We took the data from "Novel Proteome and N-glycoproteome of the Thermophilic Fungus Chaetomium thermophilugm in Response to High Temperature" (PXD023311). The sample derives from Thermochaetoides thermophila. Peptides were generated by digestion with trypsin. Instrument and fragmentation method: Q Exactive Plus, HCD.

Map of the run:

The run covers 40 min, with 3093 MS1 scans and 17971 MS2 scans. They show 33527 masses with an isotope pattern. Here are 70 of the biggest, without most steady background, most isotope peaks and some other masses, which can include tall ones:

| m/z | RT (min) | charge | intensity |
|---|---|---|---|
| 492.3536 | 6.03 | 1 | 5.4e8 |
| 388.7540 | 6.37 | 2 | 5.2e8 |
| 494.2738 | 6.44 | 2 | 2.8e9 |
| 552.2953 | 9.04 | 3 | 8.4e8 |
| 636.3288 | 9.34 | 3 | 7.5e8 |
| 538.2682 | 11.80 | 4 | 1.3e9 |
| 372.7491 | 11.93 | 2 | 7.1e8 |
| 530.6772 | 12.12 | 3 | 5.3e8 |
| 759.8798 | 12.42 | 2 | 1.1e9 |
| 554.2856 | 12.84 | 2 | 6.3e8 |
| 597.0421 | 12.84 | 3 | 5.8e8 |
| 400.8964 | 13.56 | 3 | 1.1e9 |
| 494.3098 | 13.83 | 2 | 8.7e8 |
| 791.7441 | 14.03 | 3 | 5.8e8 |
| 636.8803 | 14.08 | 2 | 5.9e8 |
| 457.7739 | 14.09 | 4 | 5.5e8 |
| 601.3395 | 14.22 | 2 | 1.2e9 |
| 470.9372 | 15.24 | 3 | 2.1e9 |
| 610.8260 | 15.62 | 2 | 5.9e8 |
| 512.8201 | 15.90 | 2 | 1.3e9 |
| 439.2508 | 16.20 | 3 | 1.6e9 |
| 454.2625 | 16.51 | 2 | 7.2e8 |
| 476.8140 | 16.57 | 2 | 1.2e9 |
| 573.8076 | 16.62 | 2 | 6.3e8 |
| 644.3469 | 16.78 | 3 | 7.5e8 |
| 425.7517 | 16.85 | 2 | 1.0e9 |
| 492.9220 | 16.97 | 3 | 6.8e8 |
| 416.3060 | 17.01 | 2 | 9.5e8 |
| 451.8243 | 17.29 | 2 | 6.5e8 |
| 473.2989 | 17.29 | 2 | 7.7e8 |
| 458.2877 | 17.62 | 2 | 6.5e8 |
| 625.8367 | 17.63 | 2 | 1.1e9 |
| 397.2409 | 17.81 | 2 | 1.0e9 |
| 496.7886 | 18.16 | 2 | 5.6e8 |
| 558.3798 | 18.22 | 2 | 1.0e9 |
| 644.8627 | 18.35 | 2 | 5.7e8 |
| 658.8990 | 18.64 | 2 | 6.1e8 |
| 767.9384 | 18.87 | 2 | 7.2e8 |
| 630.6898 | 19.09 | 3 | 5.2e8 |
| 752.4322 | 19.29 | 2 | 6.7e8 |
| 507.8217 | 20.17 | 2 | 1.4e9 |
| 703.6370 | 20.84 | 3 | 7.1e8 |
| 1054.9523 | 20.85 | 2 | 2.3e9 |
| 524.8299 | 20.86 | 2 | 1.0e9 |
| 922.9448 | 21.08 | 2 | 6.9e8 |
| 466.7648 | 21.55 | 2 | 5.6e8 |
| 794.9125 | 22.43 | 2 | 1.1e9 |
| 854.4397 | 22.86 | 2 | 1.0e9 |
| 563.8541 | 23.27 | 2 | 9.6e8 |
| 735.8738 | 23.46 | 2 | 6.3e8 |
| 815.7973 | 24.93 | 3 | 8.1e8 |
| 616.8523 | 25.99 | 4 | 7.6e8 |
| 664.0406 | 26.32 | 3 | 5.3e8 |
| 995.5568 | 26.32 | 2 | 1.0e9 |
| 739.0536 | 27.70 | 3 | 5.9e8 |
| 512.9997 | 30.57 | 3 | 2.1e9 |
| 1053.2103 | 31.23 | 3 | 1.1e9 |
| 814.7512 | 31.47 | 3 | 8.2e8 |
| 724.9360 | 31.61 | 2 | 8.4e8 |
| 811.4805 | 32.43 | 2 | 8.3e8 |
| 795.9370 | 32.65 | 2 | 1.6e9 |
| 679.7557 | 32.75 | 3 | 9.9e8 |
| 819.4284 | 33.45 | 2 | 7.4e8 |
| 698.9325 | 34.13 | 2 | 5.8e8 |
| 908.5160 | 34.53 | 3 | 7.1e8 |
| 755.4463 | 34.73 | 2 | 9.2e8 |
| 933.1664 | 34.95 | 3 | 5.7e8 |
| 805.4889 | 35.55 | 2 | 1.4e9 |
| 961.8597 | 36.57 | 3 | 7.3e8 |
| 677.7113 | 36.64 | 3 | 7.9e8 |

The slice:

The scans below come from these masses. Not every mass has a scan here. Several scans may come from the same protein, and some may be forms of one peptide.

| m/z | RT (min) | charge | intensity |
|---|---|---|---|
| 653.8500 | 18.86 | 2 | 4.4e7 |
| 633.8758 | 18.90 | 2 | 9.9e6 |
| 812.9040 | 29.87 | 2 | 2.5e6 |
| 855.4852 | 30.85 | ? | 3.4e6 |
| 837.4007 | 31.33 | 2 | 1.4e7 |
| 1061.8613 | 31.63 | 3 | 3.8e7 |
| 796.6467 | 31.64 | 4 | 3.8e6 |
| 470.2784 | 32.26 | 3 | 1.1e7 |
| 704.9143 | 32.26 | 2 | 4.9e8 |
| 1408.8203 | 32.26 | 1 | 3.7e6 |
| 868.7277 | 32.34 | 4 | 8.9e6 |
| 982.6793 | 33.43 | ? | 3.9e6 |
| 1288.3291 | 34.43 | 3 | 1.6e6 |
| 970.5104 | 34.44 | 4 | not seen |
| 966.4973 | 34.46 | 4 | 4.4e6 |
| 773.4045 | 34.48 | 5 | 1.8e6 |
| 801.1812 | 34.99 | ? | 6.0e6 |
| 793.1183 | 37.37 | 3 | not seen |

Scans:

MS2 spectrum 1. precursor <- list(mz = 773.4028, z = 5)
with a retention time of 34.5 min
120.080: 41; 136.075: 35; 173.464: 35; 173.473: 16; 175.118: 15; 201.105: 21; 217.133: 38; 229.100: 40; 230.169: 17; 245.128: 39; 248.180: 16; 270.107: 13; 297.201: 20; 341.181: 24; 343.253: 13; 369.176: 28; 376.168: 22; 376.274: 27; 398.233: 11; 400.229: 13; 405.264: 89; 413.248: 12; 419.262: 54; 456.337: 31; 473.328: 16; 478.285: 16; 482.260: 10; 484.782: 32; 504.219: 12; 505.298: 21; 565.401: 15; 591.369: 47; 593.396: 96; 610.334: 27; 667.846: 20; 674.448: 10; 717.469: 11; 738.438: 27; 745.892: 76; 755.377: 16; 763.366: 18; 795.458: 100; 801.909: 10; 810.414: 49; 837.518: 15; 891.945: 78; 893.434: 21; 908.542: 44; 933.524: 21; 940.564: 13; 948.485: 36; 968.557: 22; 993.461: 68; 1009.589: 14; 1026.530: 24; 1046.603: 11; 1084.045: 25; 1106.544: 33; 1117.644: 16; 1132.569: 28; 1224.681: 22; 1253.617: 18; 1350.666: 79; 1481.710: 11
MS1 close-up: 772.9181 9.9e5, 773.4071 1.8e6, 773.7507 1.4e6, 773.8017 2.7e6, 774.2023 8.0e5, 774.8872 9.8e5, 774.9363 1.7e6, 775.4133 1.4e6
Rank 1: [+229.1629]-TFIFGITSQPMFPN[+0.9840]GVIYEGVDEFEGK[+229.1629]PQR - 85%; else [+229.1629]-TFIFGITSQPMFPNGVIYEGVDEFEGK[+229.1629]PQR picked at isotope +1 - 5%
From: Indoleamine 2,3-dioxygenase-like protein (CTHT_0051700, G0SDG5, Chaetomium thermophilum)
Fragment matches (top candidate): b_5+ (795.458), y_13++ (891.945), y_11++ (745.892), y_12++ (810.414), b_3+ (591.369), b_6+ (908.542), immonium F (120.080), PM internal (229.100), FP internal (245.128), FP-CO internal (217.133), y_14++ (948.485), immonium Y (136.075), y_18++ (1132.569), PN[+0.9840]GV internal (369.176), b_4+ (738.438), y_8++ (610.334), y_17++ (1084.045), y_16++ (1026.530), b_9+ (1224.681), PMF internal (376.168), PM-CO internal (201.105), y_9++ (667.846), whole tag (230.169), b_2+ (478.285), y_18+++ (755.377), y_1+ (175.118), b_7+ (1009.589), y_3+ (400.229), PN[+0.9840]G internal (270.107), PN[+0.9840]GVI internal (482.260)

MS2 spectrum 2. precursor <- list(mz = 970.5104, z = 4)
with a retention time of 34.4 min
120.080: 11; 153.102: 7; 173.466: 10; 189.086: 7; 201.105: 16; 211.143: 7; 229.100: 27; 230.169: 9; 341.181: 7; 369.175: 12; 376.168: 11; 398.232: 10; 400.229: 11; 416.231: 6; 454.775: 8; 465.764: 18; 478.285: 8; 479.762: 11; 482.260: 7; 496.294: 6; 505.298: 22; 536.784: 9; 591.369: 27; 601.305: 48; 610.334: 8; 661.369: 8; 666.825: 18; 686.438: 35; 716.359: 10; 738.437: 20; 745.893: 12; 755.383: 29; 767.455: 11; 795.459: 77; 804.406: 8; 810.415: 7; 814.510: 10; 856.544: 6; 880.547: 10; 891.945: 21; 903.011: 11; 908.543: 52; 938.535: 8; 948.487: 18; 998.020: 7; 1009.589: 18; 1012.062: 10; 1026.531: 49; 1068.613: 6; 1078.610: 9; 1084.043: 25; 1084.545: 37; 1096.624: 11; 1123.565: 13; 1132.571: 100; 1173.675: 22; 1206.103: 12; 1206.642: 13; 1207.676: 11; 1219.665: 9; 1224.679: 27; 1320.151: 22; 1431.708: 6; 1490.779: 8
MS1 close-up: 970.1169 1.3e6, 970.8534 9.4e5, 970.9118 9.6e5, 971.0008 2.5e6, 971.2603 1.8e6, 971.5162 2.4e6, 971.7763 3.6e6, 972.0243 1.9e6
Compared with scan 1, this peptide measures about 16.03 Da heavier. Shared peaks include scan 1's y_11++, y_12++, y_13++, y_14++, y_16++, y_17++, y_18++ and y_18+++.
Rank 1: [+229.1629]-TFIFGITSQPM[+15.9949]FPN[+0.9840]GVIYEGVDEFEGK[+229.1629]PQR - 90%
From: Indoleamine 2,3-dioxygenase-like protein (CTHT_0051700, G0SDG5, Chaetomium thermophilum)
Fragment matches: y_18++ (1132.571), b_5+ (795.459), b_6+ (908.543), y_16++ (1026.531), y_17++ 13C (1084.545), y_18+++ (755.383), b_9+ (1224.679), b_3+ (591.369), y_17++ (1084.043), y_13++ (891.945), b_4+ (738.437), y_14++ (948.487), b_7+ (1009.589), y_18-H2O++ (1123.565), y_11++ (745.893), PN[+0.9840]GV internal (369.175), y_19++ (1206.103), immonium F (120.080), y_3+ (400.229), b_8+ (1096.624), a_6+ (880.547), y_5+ (814.510), b_8-H2O+ (1078.610), whole tag (230.169), y_8+ (1219.665), y_19+++ (804.406), y_8++ (610.334), y_11+ (1490.779), b_2+ (478.285), y_15++ (998.020), TS internal (189.086), PN[+0.9840]GVI internal (482.260), y_12++ (810.415)

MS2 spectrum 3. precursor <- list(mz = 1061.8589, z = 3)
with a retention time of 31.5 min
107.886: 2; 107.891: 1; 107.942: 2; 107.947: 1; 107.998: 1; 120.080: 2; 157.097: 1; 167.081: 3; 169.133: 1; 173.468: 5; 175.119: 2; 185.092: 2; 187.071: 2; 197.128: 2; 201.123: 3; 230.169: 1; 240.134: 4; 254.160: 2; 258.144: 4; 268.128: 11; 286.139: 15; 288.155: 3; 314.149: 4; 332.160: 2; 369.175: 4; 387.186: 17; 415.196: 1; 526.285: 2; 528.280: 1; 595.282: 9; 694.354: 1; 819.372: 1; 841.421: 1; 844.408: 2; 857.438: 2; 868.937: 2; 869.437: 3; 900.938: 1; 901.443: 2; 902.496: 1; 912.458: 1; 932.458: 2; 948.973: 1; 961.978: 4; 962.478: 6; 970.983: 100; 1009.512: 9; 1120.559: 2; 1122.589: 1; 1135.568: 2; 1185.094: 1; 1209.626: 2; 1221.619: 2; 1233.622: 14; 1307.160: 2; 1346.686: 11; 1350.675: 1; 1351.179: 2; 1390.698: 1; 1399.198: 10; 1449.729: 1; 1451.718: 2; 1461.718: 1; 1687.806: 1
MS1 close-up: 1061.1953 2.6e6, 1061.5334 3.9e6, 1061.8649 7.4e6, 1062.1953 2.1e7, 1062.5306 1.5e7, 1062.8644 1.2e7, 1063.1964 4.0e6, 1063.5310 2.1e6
Rank 1: [+42.0106]-GSVTPSFPVLTDPRPEDHSLPAFMVSTTR - 98%
From: Indoleamine 2,3-dioxygenase-like protein (CTHT_0051700, G0SDG5, Chaetomium thermophilum)
Fragment matches: y_17++ (970.983), b_4+ (387.186), b_3+ (286.139), y_22++ (1233.622), y_12+ (1346.686), b_3-H2O+ (268.128), y_25++ (1399.198), y_9+ (1009.512), PRPED internal (595.282), y_17-NH3++ (962.478), a_3+ (258.144), y_17-H2O++ (961.978), b_4-H2O+ (369.175), PSF-H2O internal (314.149), PS-H2O internal (167.081), SVT internal (288.155), VT internal (201.123), y_1+ (175.119), immonium F (120.080), PVLTD internal (526.285), PS internal (185.092), y_24++ 13C (1351.179), PV internal (197.128), y_20++ (1135.568), b_2+ (187.071), PSF internal (332.160), y_15++ (844.408), PR internal (254.160), y_23++ (1307.160), y_11+ (1209.626), y_10+ (1122.589), y_21++ (1185.094), y_15+ (1687.806), PV-CO internal (169.133), y_26++ (1449.729), y_6+ (694.354), y_7+ (841.421), y_25-NH3++ (1390.698), y_24++ (1350.675), PSFPV internal (528.280), y_8+ (912.458), y_13+ (1461.718), PS-CO internal (157.097)

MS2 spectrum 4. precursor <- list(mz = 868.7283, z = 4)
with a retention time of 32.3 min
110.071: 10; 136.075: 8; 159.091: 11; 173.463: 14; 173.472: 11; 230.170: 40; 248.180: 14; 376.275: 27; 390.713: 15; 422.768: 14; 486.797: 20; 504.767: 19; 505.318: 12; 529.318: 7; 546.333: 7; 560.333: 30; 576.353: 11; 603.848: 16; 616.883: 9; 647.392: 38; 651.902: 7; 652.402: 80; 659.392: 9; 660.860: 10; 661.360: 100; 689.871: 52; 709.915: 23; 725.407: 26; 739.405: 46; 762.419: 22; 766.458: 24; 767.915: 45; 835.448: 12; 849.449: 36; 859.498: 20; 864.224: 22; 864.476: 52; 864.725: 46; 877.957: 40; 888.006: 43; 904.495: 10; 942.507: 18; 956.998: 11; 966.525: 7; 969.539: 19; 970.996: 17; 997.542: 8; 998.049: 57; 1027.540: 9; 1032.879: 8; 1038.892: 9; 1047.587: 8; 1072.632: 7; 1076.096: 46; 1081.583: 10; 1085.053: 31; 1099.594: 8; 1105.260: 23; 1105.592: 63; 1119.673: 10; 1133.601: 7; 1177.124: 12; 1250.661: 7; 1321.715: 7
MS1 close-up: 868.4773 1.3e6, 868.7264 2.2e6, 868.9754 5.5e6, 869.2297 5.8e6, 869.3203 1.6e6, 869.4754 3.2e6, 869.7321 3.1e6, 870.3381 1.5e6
Rank 1: [+229.1629]-QK[+229.1629]EQFSDGVGYGWIDALK[+229.1629]DAAEK[+229.1629] - 99%
From: asparagine synthase (glutamine-hydrolyzing) (CTHT_0063130, G0SEB2, Chaetomium thermophilum)
Fragment matches: b_7++ (661.360), y_8++ (652.402), y_14++ (998.049), b_8++ (689.871), prec-NH3++++ (864.476), prec-NH3++++ 13C (864.725), b_9++ (739.405), y_16++ (1076.096), b_10++ (767.915), y_12++ (888.006), whole tag (230.170), b_12++ (877.957), y_4+ (647.392), b_11++ (849.449), b_15++ (1085.053), b_5++ (560.333), y_1+ (376.275), y_10++ (766.458), y_9++ (709.915), y_5+ (762.419), prec-H2O++++ (864.224), y_11++ (859.498), b_4++ (486.797), y_13++ (969.539), b_19+++ (942.507), b_13++ (970.996), b_6++ (603.848), b_3++ (422.768), b_17++ (1177.124), y_2+ (505.318), immonium W (159.091), y_3+ (576.353), y_22+++ (1038.892), b_14++ (1027.540), y_7++ (616.883), b_22+++ (1032.879), immonium Y (136.075), y_15++ (1047.587), y_19++ (1250.661), b_7+ (1321.715), y_17++ (1133.601)

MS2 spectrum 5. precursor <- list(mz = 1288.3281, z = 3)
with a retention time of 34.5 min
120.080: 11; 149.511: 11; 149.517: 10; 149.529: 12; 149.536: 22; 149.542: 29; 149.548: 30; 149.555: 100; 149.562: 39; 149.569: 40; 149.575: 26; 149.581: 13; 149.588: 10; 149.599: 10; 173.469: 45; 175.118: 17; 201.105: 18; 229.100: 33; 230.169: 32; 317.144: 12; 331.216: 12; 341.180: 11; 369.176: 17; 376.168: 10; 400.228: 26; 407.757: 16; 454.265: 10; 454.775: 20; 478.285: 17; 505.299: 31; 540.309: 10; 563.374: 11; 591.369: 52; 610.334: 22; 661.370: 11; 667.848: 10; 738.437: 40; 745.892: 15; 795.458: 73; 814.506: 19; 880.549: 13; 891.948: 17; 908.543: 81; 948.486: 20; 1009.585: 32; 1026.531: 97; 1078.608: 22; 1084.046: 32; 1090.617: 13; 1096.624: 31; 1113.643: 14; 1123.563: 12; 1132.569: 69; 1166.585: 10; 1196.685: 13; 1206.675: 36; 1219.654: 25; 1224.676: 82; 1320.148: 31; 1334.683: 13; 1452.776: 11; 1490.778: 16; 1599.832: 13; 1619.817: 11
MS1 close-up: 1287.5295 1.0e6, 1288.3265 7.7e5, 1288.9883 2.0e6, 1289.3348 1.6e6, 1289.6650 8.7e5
Same neutral mass as scan 1, at another charge and at about the same time. The peaks in common include scan 1's y_8++, y_9++, y_11++, y_13++, y_14++, y_16++, y_17++ and y_18++.
Rank 1: [+229.1629]-TFIFGITSQPMFPN[+0.9840]GVIYEGVDEFEGK[+229.1629]PQR - 90%
From: Indoleamine 2,3-dioxygenase-like protein (CTHT_0051700, G0SDG5, Chaetomium thermophilum)
Fragment matches: y_16++ (1026.531), b_9+ (1224.676), b_6+ (908.543), b_5+ (795.458), y_18++ (1132.569), b_3+ (591.369), b_4+ (738.437), b_9-H2O+ (1206.675), PM internal (229.100), y_17++ (1084.046), b_7+ (1009.585), whole tag (230.169), y_21++ (1320.148), b_8+ (1096.624), y_3+ (400.228), y_8+ (1219.654), y_8++ (610.334), b_8-H2O+ (1078.608), y_14++ (948.486), y_5+ (814.506), PM-CO internal (201.105), y_13++ (891.948), PN[+0.9840]GV internal (369.176), b_2+ (478.285), y_1+ (175.118), y_5++ (407.757), y_11+ (1490.778), y_11++ (745.892), y_9+ (1334.683), y_7+ (1090.617), a_9+ (1196.685), b_12+ (1599.832), a_6+ (880.549), y_18-H2O++ (1123.563), b_1+ (331.216), TSQ internal (317.144), a_3+ (563.374), immonium F (120.080), y_12+ (1619.817), b_11+ (1452.776), y_9++ (667.848), PMF internal (376.168)

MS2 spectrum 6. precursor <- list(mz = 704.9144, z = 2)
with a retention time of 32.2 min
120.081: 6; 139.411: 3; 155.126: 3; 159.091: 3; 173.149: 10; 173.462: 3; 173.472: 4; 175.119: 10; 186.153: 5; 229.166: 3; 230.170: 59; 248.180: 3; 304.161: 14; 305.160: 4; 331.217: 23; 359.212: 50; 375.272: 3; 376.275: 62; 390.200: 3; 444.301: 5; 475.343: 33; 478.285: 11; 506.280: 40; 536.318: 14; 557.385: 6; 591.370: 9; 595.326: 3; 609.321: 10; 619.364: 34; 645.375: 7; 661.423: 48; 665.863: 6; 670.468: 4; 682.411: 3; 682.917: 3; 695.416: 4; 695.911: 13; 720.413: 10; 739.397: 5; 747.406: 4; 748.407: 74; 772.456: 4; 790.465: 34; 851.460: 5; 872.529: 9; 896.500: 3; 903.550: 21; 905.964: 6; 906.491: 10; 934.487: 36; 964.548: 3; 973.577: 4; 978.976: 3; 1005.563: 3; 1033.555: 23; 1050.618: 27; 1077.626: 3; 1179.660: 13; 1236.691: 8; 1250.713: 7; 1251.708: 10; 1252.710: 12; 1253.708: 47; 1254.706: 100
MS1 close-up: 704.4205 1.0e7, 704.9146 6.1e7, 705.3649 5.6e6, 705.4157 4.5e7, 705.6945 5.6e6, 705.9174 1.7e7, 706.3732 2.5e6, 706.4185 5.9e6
Rank 1: [+229.1629]-EFLEWVK[+229.1629] - 99%
From: Indoleamine 2,3-dioxygenase-like protein (CTHT_0051700, G0SDG5, Chaetomium thermophilum)
Fragment matches: b_4+ (748.407), y_1+ (376.275), whole tag (230.170), b_1+ (359.212), y_3+ (661.423), b_2+ (506.280), b_5+ (934.487), y_4+ (790.465), b_3+ (619.364), y_2+ (475.343), y_6+ (1050.618), b_6+ (1033.555), a_1+ (331.217), y_5+ (903.550), prec-H2O++ (695.911), a_2+ (478.285), a_4+ (720.413), a_5+ (906.491), a_3+ (591.370), immonium F (120.081), y_4-H2O+ (772.456), immonium W (159.091), a_6+ (1005.563), FLE internal (390.200)
Another precursor seems to contribute: [+229.1629]-TLILSDTLFR (2+, m/z 704.42): y_1+ (175.119), b_2+ (444.301), y_4+ (536.318), b_3+ (557.385), b_4+ (670.468), y_7+ (851.460), b_6+ (872.529), y_8+ (964.548), b_7+ (973.577), y_9+ (1077.626)

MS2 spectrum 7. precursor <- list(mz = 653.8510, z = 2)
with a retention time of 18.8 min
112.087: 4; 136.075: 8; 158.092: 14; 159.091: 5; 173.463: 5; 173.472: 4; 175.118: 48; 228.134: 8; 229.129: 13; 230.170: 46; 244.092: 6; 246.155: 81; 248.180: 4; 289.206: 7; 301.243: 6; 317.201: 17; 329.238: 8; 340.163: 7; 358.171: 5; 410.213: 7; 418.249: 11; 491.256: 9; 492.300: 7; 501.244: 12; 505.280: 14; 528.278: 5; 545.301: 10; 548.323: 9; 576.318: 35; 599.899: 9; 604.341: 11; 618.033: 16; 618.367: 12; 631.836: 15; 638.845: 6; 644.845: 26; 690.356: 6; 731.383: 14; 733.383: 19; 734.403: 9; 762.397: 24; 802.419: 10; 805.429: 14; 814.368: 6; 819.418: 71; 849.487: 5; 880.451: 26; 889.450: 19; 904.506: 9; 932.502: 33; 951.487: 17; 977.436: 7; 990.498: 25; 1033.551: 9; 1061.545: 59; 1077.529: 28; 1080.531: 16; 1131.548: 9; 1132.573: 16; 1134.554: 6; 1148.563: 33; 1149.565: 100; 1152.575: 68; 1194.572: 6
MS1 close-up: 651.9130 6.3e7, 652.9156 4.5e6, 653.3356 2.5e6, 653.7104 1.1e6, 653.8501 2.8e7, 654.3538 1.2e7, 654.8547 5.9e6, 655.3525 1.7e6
Rank 1: [+229.1629]-STSAWGLEAR - 99%
From: asparagine synthase (glutamine-hydrolyzing) (CTHT_0063130, G0SEB2, Chaetomium thermophilum)
Fragment matches: y_2+ (246.155), b_6+ (819.418), b_8+ (1061.545), y_1+ (175.118), whole tag (230.170), b_4+ (576.318), b_7+ (932.502), prec-H2O++ (644.845), y_9+ (990.498), b_5+ (762.397), y_8+ (889.450), b_1+ (317.201), b_9+ (1132.573), b_3+ (505.280), y_6+ (731.383), y_1-NH3+ (158.092), y_2-NH3+ (229.129), b_2+ (418.249), y_7+ (802.419), y_5+ (545.301), a_8+ (1033.551), a_4+ (548.323), a_7+ (904.506), a_5+ (734.403), a_1+ (289.206), y_3-NH3+ (358.171), immonium W (159.091), y_5-NH3+ (528.278), immonium R-NH3 (112.087)
Another precursor seems to contribute: [+229.1629]-VYPTDYYR (2+, m/z 653.34): b_2+ (492.300), y_3+ (501.244), b_5+ (805.429), y_6+ (814.368), y_7+ (977.436), b_7+ (1131.548)

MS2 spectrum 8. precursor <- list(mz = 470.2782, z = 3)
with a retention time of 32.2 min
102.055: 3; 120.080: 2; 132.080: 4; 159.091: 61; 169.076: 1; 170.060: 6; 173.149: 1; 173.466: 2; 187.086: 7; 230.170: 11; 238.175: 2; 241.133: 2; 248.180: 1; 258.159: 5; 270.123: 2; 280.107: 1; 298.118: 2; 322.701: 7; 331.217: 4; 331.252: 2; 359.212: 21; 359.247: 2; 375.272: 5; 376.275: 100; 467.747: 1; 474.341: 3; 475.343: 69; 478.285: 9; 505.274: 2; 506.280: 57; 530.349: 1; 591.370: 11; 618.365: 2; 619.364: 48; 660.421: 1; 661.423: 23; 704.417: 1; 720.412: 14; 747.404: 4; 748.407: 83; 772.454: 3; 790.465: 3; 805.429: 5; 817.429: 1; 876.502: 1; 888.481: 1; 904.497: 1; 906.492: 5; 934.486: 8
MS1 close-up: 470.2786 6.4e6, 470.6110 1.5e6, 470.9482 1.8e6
Same neutral mass as scan 6, in a different charge state and at about the same time. The peaks in common include scan 6's b_2+, b_3+, b_4+, b_5+, y_1+, y_2+, y_3+ and y_4+.
Rank 1: [+229.1629]-EFLEWVK[+229.1629] - 99%
From: Indoleamine 2,3-dioxygenase-like protein (CTHT_0051700, G0SDG5, Chaetomium thermophilum)
Fragment matches: y_1+ (376.275), b_4+ (748.407), y_2+ (475.343), immonium W (159.091), b_2+ (506.280), b_3+ (619.364), y_3+ (661.423), b_1+ (359.212), a_4+ (720.412), a_3+ (591.370), whole tag (230.170), a_2+ (478.285), b_5+ (934.486), y_3-NH3++ (322.701), a_5+ (906.492), y_3++ (331.217), y_4-H2O+ (772.454), y_4+ (790.465), immonium E (102.055), immonium F (120.080), y_1-NH3+ (359.247), y_2++ (238.175)

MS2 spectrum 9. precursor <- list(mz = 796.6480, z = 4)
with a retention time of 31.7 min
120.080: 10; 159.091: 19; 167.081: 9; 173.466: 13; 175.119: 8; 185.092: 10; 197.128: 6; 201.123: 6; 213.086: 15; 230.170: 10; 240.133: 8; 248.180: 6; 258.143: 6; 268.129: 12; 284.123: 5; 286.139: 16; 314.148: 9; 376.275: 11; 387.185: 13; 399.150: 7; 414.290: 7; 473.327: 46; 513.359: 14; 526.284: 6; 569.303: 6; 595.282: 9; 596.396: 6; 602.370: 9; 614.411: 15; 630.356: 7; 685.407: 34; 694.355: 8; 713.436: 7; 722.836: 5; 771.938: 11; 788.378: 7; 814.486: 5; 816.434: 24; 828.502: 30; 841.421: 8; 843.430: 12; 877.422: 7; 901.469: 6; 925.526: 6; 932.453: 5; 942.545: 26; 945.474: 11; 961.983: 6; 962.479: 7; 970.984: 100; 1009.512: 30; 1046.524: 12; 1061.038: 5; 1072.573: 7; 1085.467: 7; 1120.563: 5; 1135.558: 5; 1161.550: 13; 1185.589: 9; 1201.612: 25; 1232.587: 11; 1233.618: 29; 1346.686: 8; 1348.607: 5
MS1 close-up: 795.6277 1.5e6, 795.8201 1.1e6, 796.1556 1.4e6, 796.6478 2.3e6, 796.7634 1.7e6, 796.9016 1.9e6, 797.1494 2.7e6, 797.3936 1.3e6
Same neutral mass as scan 3, in a different charge state and at about the same time. Recurring here: that scan's y_1+, y_6+, y_7+, y_9+, y_12+, y_17++, y_20++ and y_22++.
Rank 1: [+42.0106]-GSVTPSFPVLTDPRPEDHSLPAFMVSTTR - 90%
From: Indoleamine 2,3-dioxygenase-like protein (CTHT_0051700, G0SDG5, Chaetomium thermophilum)
Fragment matches: y_17++ (970.984), y_9+ (1009.512), y_22++ (1233.618), b_3+ (286.139), b_4+ (387.185), b_3-H2O+ (268.129), immonium F (120.080), PRPED internal (595.282), y_6+ (694.355), y_1+ (175.119), y_12+ (1346.686), y_7+ (841.421), y_17-NH3++ (962.479), a_3+ (258.143), PVLTD internal (526.284), y_17-H2O++ (961.983), y_20++ (1135.558)
Another precursor seems to contribute: [+229.1629]-IAVTVDNPDADTEWNDILR (3+, m/z 796.07): b_2+ (414.290), b_3+ (513.359), y_5+ (630.356), y_6+ (816.434), b_6+ (828.502), b_7+ (942.545), y_7+ (945.474), y_8+ (1046.524), y_9+ (1161.550), y_10+ (1232.587)

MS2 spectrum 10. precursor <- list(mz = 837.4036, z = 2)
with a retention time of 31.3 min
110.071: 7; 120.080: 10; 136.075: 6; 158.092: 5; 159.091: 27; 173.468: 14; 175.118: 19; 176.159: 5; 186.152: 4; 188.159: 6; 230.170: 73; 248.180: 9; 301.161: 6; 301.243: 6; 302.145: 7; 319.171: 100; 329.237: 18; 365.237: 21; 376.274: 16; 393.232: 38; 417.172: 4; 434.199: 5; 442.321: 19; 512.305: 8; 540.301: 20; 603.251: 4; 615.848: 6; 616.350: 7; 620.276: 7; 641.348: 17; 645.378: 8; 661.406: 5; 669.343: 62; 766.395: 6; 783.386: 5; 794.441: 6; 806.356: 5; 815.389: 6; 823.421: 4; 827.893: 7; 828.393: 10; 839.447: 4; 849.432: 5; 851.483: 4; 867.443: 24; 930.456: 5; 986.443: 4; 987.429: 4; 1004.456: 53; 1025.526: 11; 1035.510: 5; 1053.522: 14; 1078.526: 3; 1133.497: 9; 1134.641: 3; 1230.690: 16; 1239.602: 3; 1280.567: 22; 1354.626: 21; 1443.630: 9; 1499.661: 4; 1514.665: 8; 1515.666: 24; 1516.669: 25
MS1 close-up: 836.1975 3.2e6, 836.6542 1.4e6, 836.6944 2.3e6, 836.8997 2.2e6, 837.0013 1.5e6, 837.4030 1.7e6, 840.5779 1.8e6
Rank 1: [+229.1629]-YFEPTWWDGSR picked at isotope +1 - 99%
From: asparagine synthase (glutamine-hydrolyzing) (CTHT_0063130, G0SEB2, Chaetomium thermophilum)
Fragment matches: y_3+ (319.171), whole tag (230.170), b_3+ (669.343), y_8+ (1004.456), b_1+ (393.232), immonium W (159.091), b_5+ (867.443), y_10+ (1280.567), b_8+ (1354.626), a_1+ (365.237), b_2+ (540.301), y_1+ (175.118), a_3+ (641.348), b_6+ (1053.522), a_6+ (1025.526), prec-NH3++ (828.393), immonium F (120.080), y_9+ (1133.497), a_2+ (512.305), y_3-NH3+ (302.145), prec-H2O++ (827.893), y_5+ (620.276), immonium Y (136.075), y_3-H2O+ (301.161), b_4+ (766.395), b_5-H2O+ (849.432), y_1-NH3+ (158.092), b_6-H2O+ (1035.510), y_6+ (806.356), y_4+ (434.199), a_5+ (839.447), y_8-NH3+ (987.429), y_5-NH3+ (603.251), y_8-H2O+ (986.443), y_4-NH3+ (417.172), b_7+ (1239.602)

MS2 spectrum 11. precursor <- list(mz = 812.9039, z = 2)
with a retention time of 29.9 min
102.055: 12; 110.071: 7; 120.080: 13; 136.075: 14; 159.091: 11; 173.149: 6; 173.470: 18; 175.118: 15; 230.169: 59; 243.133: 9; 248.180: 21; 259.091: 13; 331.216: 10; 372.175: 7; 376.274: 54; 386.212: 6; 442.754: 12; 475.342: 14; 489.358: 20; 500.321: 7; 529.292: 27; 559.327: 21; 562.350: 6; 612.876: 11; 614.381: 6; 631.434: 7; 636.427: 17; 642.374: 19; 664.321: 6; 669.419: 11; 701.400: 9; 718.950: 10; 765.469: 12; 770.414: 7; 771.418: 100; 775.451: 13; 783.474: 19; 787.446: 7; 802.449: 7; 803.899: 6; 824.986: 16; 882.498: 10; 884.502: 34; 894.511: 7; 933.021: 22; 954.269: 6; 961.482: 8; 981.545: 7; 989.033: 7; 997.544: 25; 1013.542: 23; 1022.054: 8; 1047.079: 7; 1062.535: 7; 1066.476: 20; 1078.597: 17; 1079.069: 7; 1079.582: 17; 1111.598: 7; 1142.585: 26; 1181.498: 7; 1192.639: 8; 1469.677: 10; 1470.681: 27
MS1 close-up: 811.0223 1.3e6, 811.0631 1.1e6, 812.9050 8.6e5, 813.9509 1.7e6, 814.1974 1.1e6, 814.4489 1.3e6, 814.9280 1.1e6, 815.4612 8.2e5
Rank 1: [+229.1629]-TIN[+0.9840]AAMETMWAR - 85%
From: Indoleamine 2,3-dioxygenase-like protein (CTHT_0051700, G0SDG5, Chaetomium thermophilum)
Fragment matches: whole tag (230.169), b_3+ (559.327), y_9+ (1066.476), y_1+ (175.118), immonium E (102.055), immonium W (159.091), b_1+ (331.216), b_5+ (701.400), b_7+ (961.482), y_10+ (1181.498), b_8+ (1062.535), y_5+ (664.321), prec-H2O++ (803.899)

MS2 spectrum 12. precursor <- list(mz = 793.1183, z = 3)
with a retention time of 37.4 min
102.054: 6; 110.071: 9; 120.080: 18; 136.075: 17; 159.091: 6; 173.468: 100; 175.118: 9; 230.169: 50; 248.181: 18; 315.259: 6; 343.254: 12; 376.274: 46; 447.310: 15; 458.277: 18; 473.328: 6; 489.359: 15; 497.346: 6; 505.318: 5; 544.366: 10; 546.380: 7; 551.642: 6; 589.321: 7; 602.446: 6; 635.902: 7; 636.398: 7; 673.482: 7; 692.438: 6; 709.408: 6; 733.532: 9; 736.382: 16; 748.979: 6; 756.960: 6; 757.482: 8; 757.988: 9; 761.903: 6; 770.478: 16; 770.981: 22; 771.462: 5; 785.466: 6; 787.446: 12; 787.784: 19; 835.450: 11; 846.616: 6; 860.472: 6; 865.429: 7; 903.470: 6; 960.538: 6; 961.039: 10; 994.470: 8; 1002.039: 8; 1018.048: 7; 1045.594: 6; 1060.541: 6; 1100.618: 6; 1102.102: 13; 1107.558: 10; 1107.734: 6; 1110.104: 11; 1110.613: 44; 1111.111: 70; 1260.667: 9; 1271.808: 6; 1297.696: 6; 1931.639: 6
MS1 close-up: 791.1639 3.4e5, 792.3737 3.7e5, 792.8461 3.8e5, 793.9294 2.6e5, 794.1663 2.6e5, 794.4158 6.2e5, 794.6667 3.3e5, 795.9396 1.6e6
Rank 1: [+229.1629]-LDMFEELYNFLK[+229.1629]K[+229.1629] - 99%
From: Importin N-terminal domain-containing protein (CTHT_0022490, G0S4E1, Chaetomium thermophilum)
Fragment matches: whole tag (230.169), y_1+ (376.274), prec-NH3+++ 13C (787.784), b_2+ (458.277), immonium F (120.080), immonium Y (136.075), b_4+ (736.382), prec-NH3+++ (787.446), b_1+ (343.254), y_11++ 13C (961.039), b_7+ (1107.558), y_2+ (733.532), b_6+ (994.470), y_6++ 13C (636.398), b_5+ (865.429), y_12++ (1018.048), y_6++ (635.902), b_3+ (589.321), y_11++ (960.538), immonium E (102.054), y_5+ (1107.734), y_4++ (497.346), y_7++ (692.438), a_1+ (315.259), y_8++ (756.960), y_3+ (846.616)

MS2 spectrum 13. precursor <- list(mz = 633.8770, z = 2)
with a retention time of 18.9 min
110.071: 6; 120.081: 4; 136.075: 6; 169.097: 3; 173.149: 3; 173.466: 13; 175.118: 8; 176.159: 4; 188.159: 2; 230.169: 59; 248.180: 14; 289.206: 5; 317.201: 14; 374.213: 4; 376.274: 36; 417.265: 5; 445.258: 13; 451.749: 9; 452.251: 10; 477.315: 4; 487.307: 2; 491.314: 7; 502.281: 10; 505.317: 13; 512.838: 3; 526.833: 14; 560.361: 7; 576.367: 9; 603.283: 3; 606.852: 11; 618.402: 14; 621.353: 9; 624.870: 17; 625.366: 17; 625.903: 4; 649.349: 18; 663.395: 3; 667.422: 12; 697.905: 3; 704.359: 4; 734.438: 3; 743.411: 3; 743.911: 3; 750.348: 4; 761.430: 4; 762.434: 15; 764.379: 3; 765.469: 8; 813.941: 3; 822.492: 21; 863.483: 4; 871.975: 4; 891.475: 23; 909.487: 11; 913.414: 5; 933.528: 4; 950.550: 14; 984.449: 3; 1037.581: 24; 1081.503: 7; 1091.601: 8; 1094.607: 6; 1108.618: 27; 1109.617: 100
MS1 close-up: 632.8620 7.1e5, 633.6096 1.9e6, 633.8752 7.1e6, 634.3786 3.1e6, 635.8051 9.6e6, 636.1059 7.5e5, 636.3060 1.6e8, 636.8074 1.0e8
Rank 1: [+229.1629]-SQGFLEK[+229.1629] - 99%
From: Importin N-terminal domain-containing protein (CTHT_0022490, G0S4E1, Chaetomium thermophilum)
Fragment matches: whole tag (230.169), y_1+ (376.274), b_6+ (891.475), y_5+ (822.492), b_4+ (649.349), prec-NH3++ (625.366), prec-H2O++ (624.870), b_5+ (762.434), y_3+ (618.402), b_1+ (317.201), y_6+ (950.550), y_2+ (505.317), b_2+ (445.258), b_3+ (502.281), a_4+ (621.353), y_4+ (765.469), a_1+ (289.206), a_2+ (417.265), y_6-NH3+ (933.528), a_6+ (863.483), immonium F (120.081), a_5+ (734.438), y_2-H2O+ (487.307)

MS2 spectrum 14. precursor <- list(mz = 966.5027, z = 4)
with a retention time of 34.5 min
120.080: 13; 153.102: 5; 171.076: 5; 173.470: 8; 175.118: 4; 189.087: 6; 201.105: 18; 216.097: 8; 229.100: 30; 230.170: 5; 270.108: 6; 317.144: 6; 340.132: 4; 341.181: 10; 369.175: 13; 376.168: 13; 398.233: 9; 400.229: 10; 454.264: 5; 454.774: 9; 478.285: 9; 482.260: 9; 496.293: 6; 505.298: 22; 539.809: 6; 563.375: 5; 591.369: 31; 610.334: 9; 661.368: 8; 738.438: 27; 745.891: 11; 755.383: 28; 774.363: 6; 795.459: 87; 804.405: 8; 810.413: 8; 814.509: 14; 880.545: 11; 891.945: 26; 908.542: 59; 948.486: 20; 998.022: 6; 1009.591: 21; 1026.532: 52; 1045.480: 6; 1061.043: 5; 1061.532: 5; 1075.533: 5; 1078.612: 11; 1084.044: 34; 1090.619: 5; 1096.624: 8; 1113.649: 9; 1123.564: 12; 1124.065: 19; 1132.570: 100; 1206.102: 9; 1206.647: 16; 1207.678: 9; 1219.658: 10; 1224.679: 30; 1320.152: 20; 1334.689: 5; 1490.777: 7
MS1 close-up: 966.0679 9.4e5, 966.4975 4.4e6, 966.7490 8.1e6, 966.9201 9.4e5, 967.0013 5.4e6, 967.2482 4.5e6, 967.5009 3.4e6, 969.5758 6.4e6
The same neutral mass as scan 1, in a different charge state and at about the same time. Recurring here: scan 1's y_11++, y_12++, y_13++, y_14++, y_16++, y_17++, y_18++ and y_18+++.
Rank 1: [+229.1629]-TFIFGITSQPMFPN[+0.9840]GVIYEGVDEFEGK[+229.1629]PQR - 90%
From: Indoleamine 2,3-dioxygenase-like protein (CTHT_0051700, G0SDG5, Chaetomium thermophilum)
Fragment matches: y_18++ (1132.570), b_5+ (795.459), b_6+ (908.542), y_16++ (1026.532), y_17++ (1084.044), b_3+ (591.369), PM internal (229.100), b_9+ (1224.679), y_18+++ (755.383), b_4+ (738.438), y_13++ (891.945), b_7+ (1009.591), y_21++ (1320.152), y_14++ (948.486), y_18-NH3++ (1124.065), PM-CO internal (201.105), y_5+ (814.509), PN[+0.9840]GV internal (369.175), PMF internal (376.168), immonium F (120.080), y_18-H2O++ (1123.564), y_11++ (745.891), a_6+ (880.545), b_8-H2O+ (1078.612), y_8+ (1219.658), y_3+ (400.229), PN[+0.9840]GVI internal (482.260), y_8++ (610.334), y_19++ (1206.102), b_2+ (478.285), b_8+ (1096.624), y_12++ (810.413), y_19+++ (804.405), SQ internal (216.097), y_11+ (1490.777), TSQ internal (317.144), TS internal (189.087), PN[+0.9840]G internal (270.108), y_15++ (998.022), TS-H2O internal (171.076), y_9+ (1334.689), whole tag (230.170), y_7+ (1090.619), y_17-NH3++ (1075.533), a_3+ (563.375), y_1+ (175.118)

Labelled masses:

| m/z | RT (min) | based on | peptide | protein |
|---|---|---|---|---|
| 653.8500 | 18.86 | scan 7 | [+229.1629]-STSAWGLEAR | asparagine synthase (glutamine-hydrolyzing) (G0SEB2) |
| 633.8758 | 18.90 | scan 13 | [+229.1629]-SQGFLEK[+229.1629] | Importin N-terminal domain-containing protein (G0S4E1) |
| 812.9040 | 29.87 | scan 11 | [+229.1629]-TIN[+0.9840]AAMETMWAR | Indoleamine 2,3-dioxygenase-like protein (G0SDG5) |
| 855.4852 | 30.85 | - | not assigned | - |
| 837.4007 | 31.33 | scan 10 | [+229.1629]-YFEPTWWDGSR picked at isotope +1 | asparagine synthase (glutamine-hydrolyzing) (G0SEB2) |
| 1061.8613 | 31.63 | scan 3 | [+42.0106]-GSVTPSFPVLTDPRPEDHSLPAFMVSTTR | Indoleamine 2,3-dioxygenase-like protein (G0SDG5) |
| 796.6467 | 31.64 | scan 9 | [+42.0106]-GSVTPSFPVLTDPRPEDHSLPAFMVSTTR | Indoleamine 2,3-dioxygenase-like protein (G0SDG5) |
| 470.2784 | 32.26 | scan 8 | [+229.1629]-EFLEWVK[+229.1629] | Indoleamine 2,3-dioxygenase-like protein (G0SDG5) |
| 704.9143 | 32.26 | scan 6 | [+229.1629]-EFLEWVK[+229.1629] | Indoleamine 2,3-dioxygenase-like protein (G0SDG5) |
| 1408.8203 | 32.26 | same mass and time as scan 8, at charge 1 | [+229.1629]-EFLEWVK[+229.1629] | Indoleamine 2,3-dioxygenase-like protein (G0SDG5) |
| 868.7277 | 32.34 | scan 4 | [+229.1629]-QK[+229.1629]EQFSDGVGYGWIDALK[+229.1629]DAAEK[+229.1629] | asparagine synthase (glutamine-hydrolyzing) (G0SEB2) |
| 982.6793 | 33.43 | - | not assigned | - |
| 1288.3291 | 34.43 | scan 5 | [+229.1629]-TFIFGITSQPMFPN[+0.9840]GVIYEGVDEFEGK[+229.1629]PQR | Indoleamine 2,3-dioxygenase-like protein (G0SDG5) |
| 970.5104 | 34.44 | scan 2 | [+229.1629]-TFIFGITSQPM[+15.9949]FPN[+0.9840]GVIYEGVDEFEGK[+229.1629]PQR | Indoleamine 2,3-dioxygenase-like protein (G0SDG5) |
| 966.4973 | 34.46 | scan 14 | [+229.1629]-TFIFGITSQPMFPN[+0.9840]GVIYEGVDEFEGK[+229.1629]PQR | Indoleamine 2,3-dioxygenase-like protein (G0SDG5) |
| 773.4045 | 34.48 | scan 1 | [+229.1629]-TFIFGITSQPMFPN[+0.9840]GVIYEGVDEFEGK[+229.1629]PQR | Indoleamine 2,3-dioxygenase-like protein (G0SDG5) |
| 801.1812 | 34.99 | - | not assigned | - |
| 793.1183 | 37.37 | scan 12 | [+229.1629]-LDMFEELYNFLK[+229.1629]K[+229.1629] | Importin N-terminal domain-containing protein (G0S4E1) |

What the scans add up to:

- Scans 1, 2, 3, 5, 6, 8, 9, 11 and 14: 4 peptides of Indoleamine 2,3-dioxygenase-like protein (CTHT_0051700, G0SDG5, Chaetomium thermophilum). These scans cover residues 2-30, 248-259, 270-299 and 344-350 of its 477 residues.
- Scans 4, 7 and 10: 3 peptides of asparagine synthase (glutamine-hydrolyzing) (CTHT_0063130, G0SEB2, Chaetomium thermophilum). These scans cover residues 183-193, 407-416 and 472-494 of its 565 residues.
- Scans 12 and 13: 2 peptides of Importin N-terminal domain-containing protein (CTHT_0022490, G0S4E1, Chaetomium thermophilum). These scans cover residues 350-356 and 632-644 of its 1018 residues.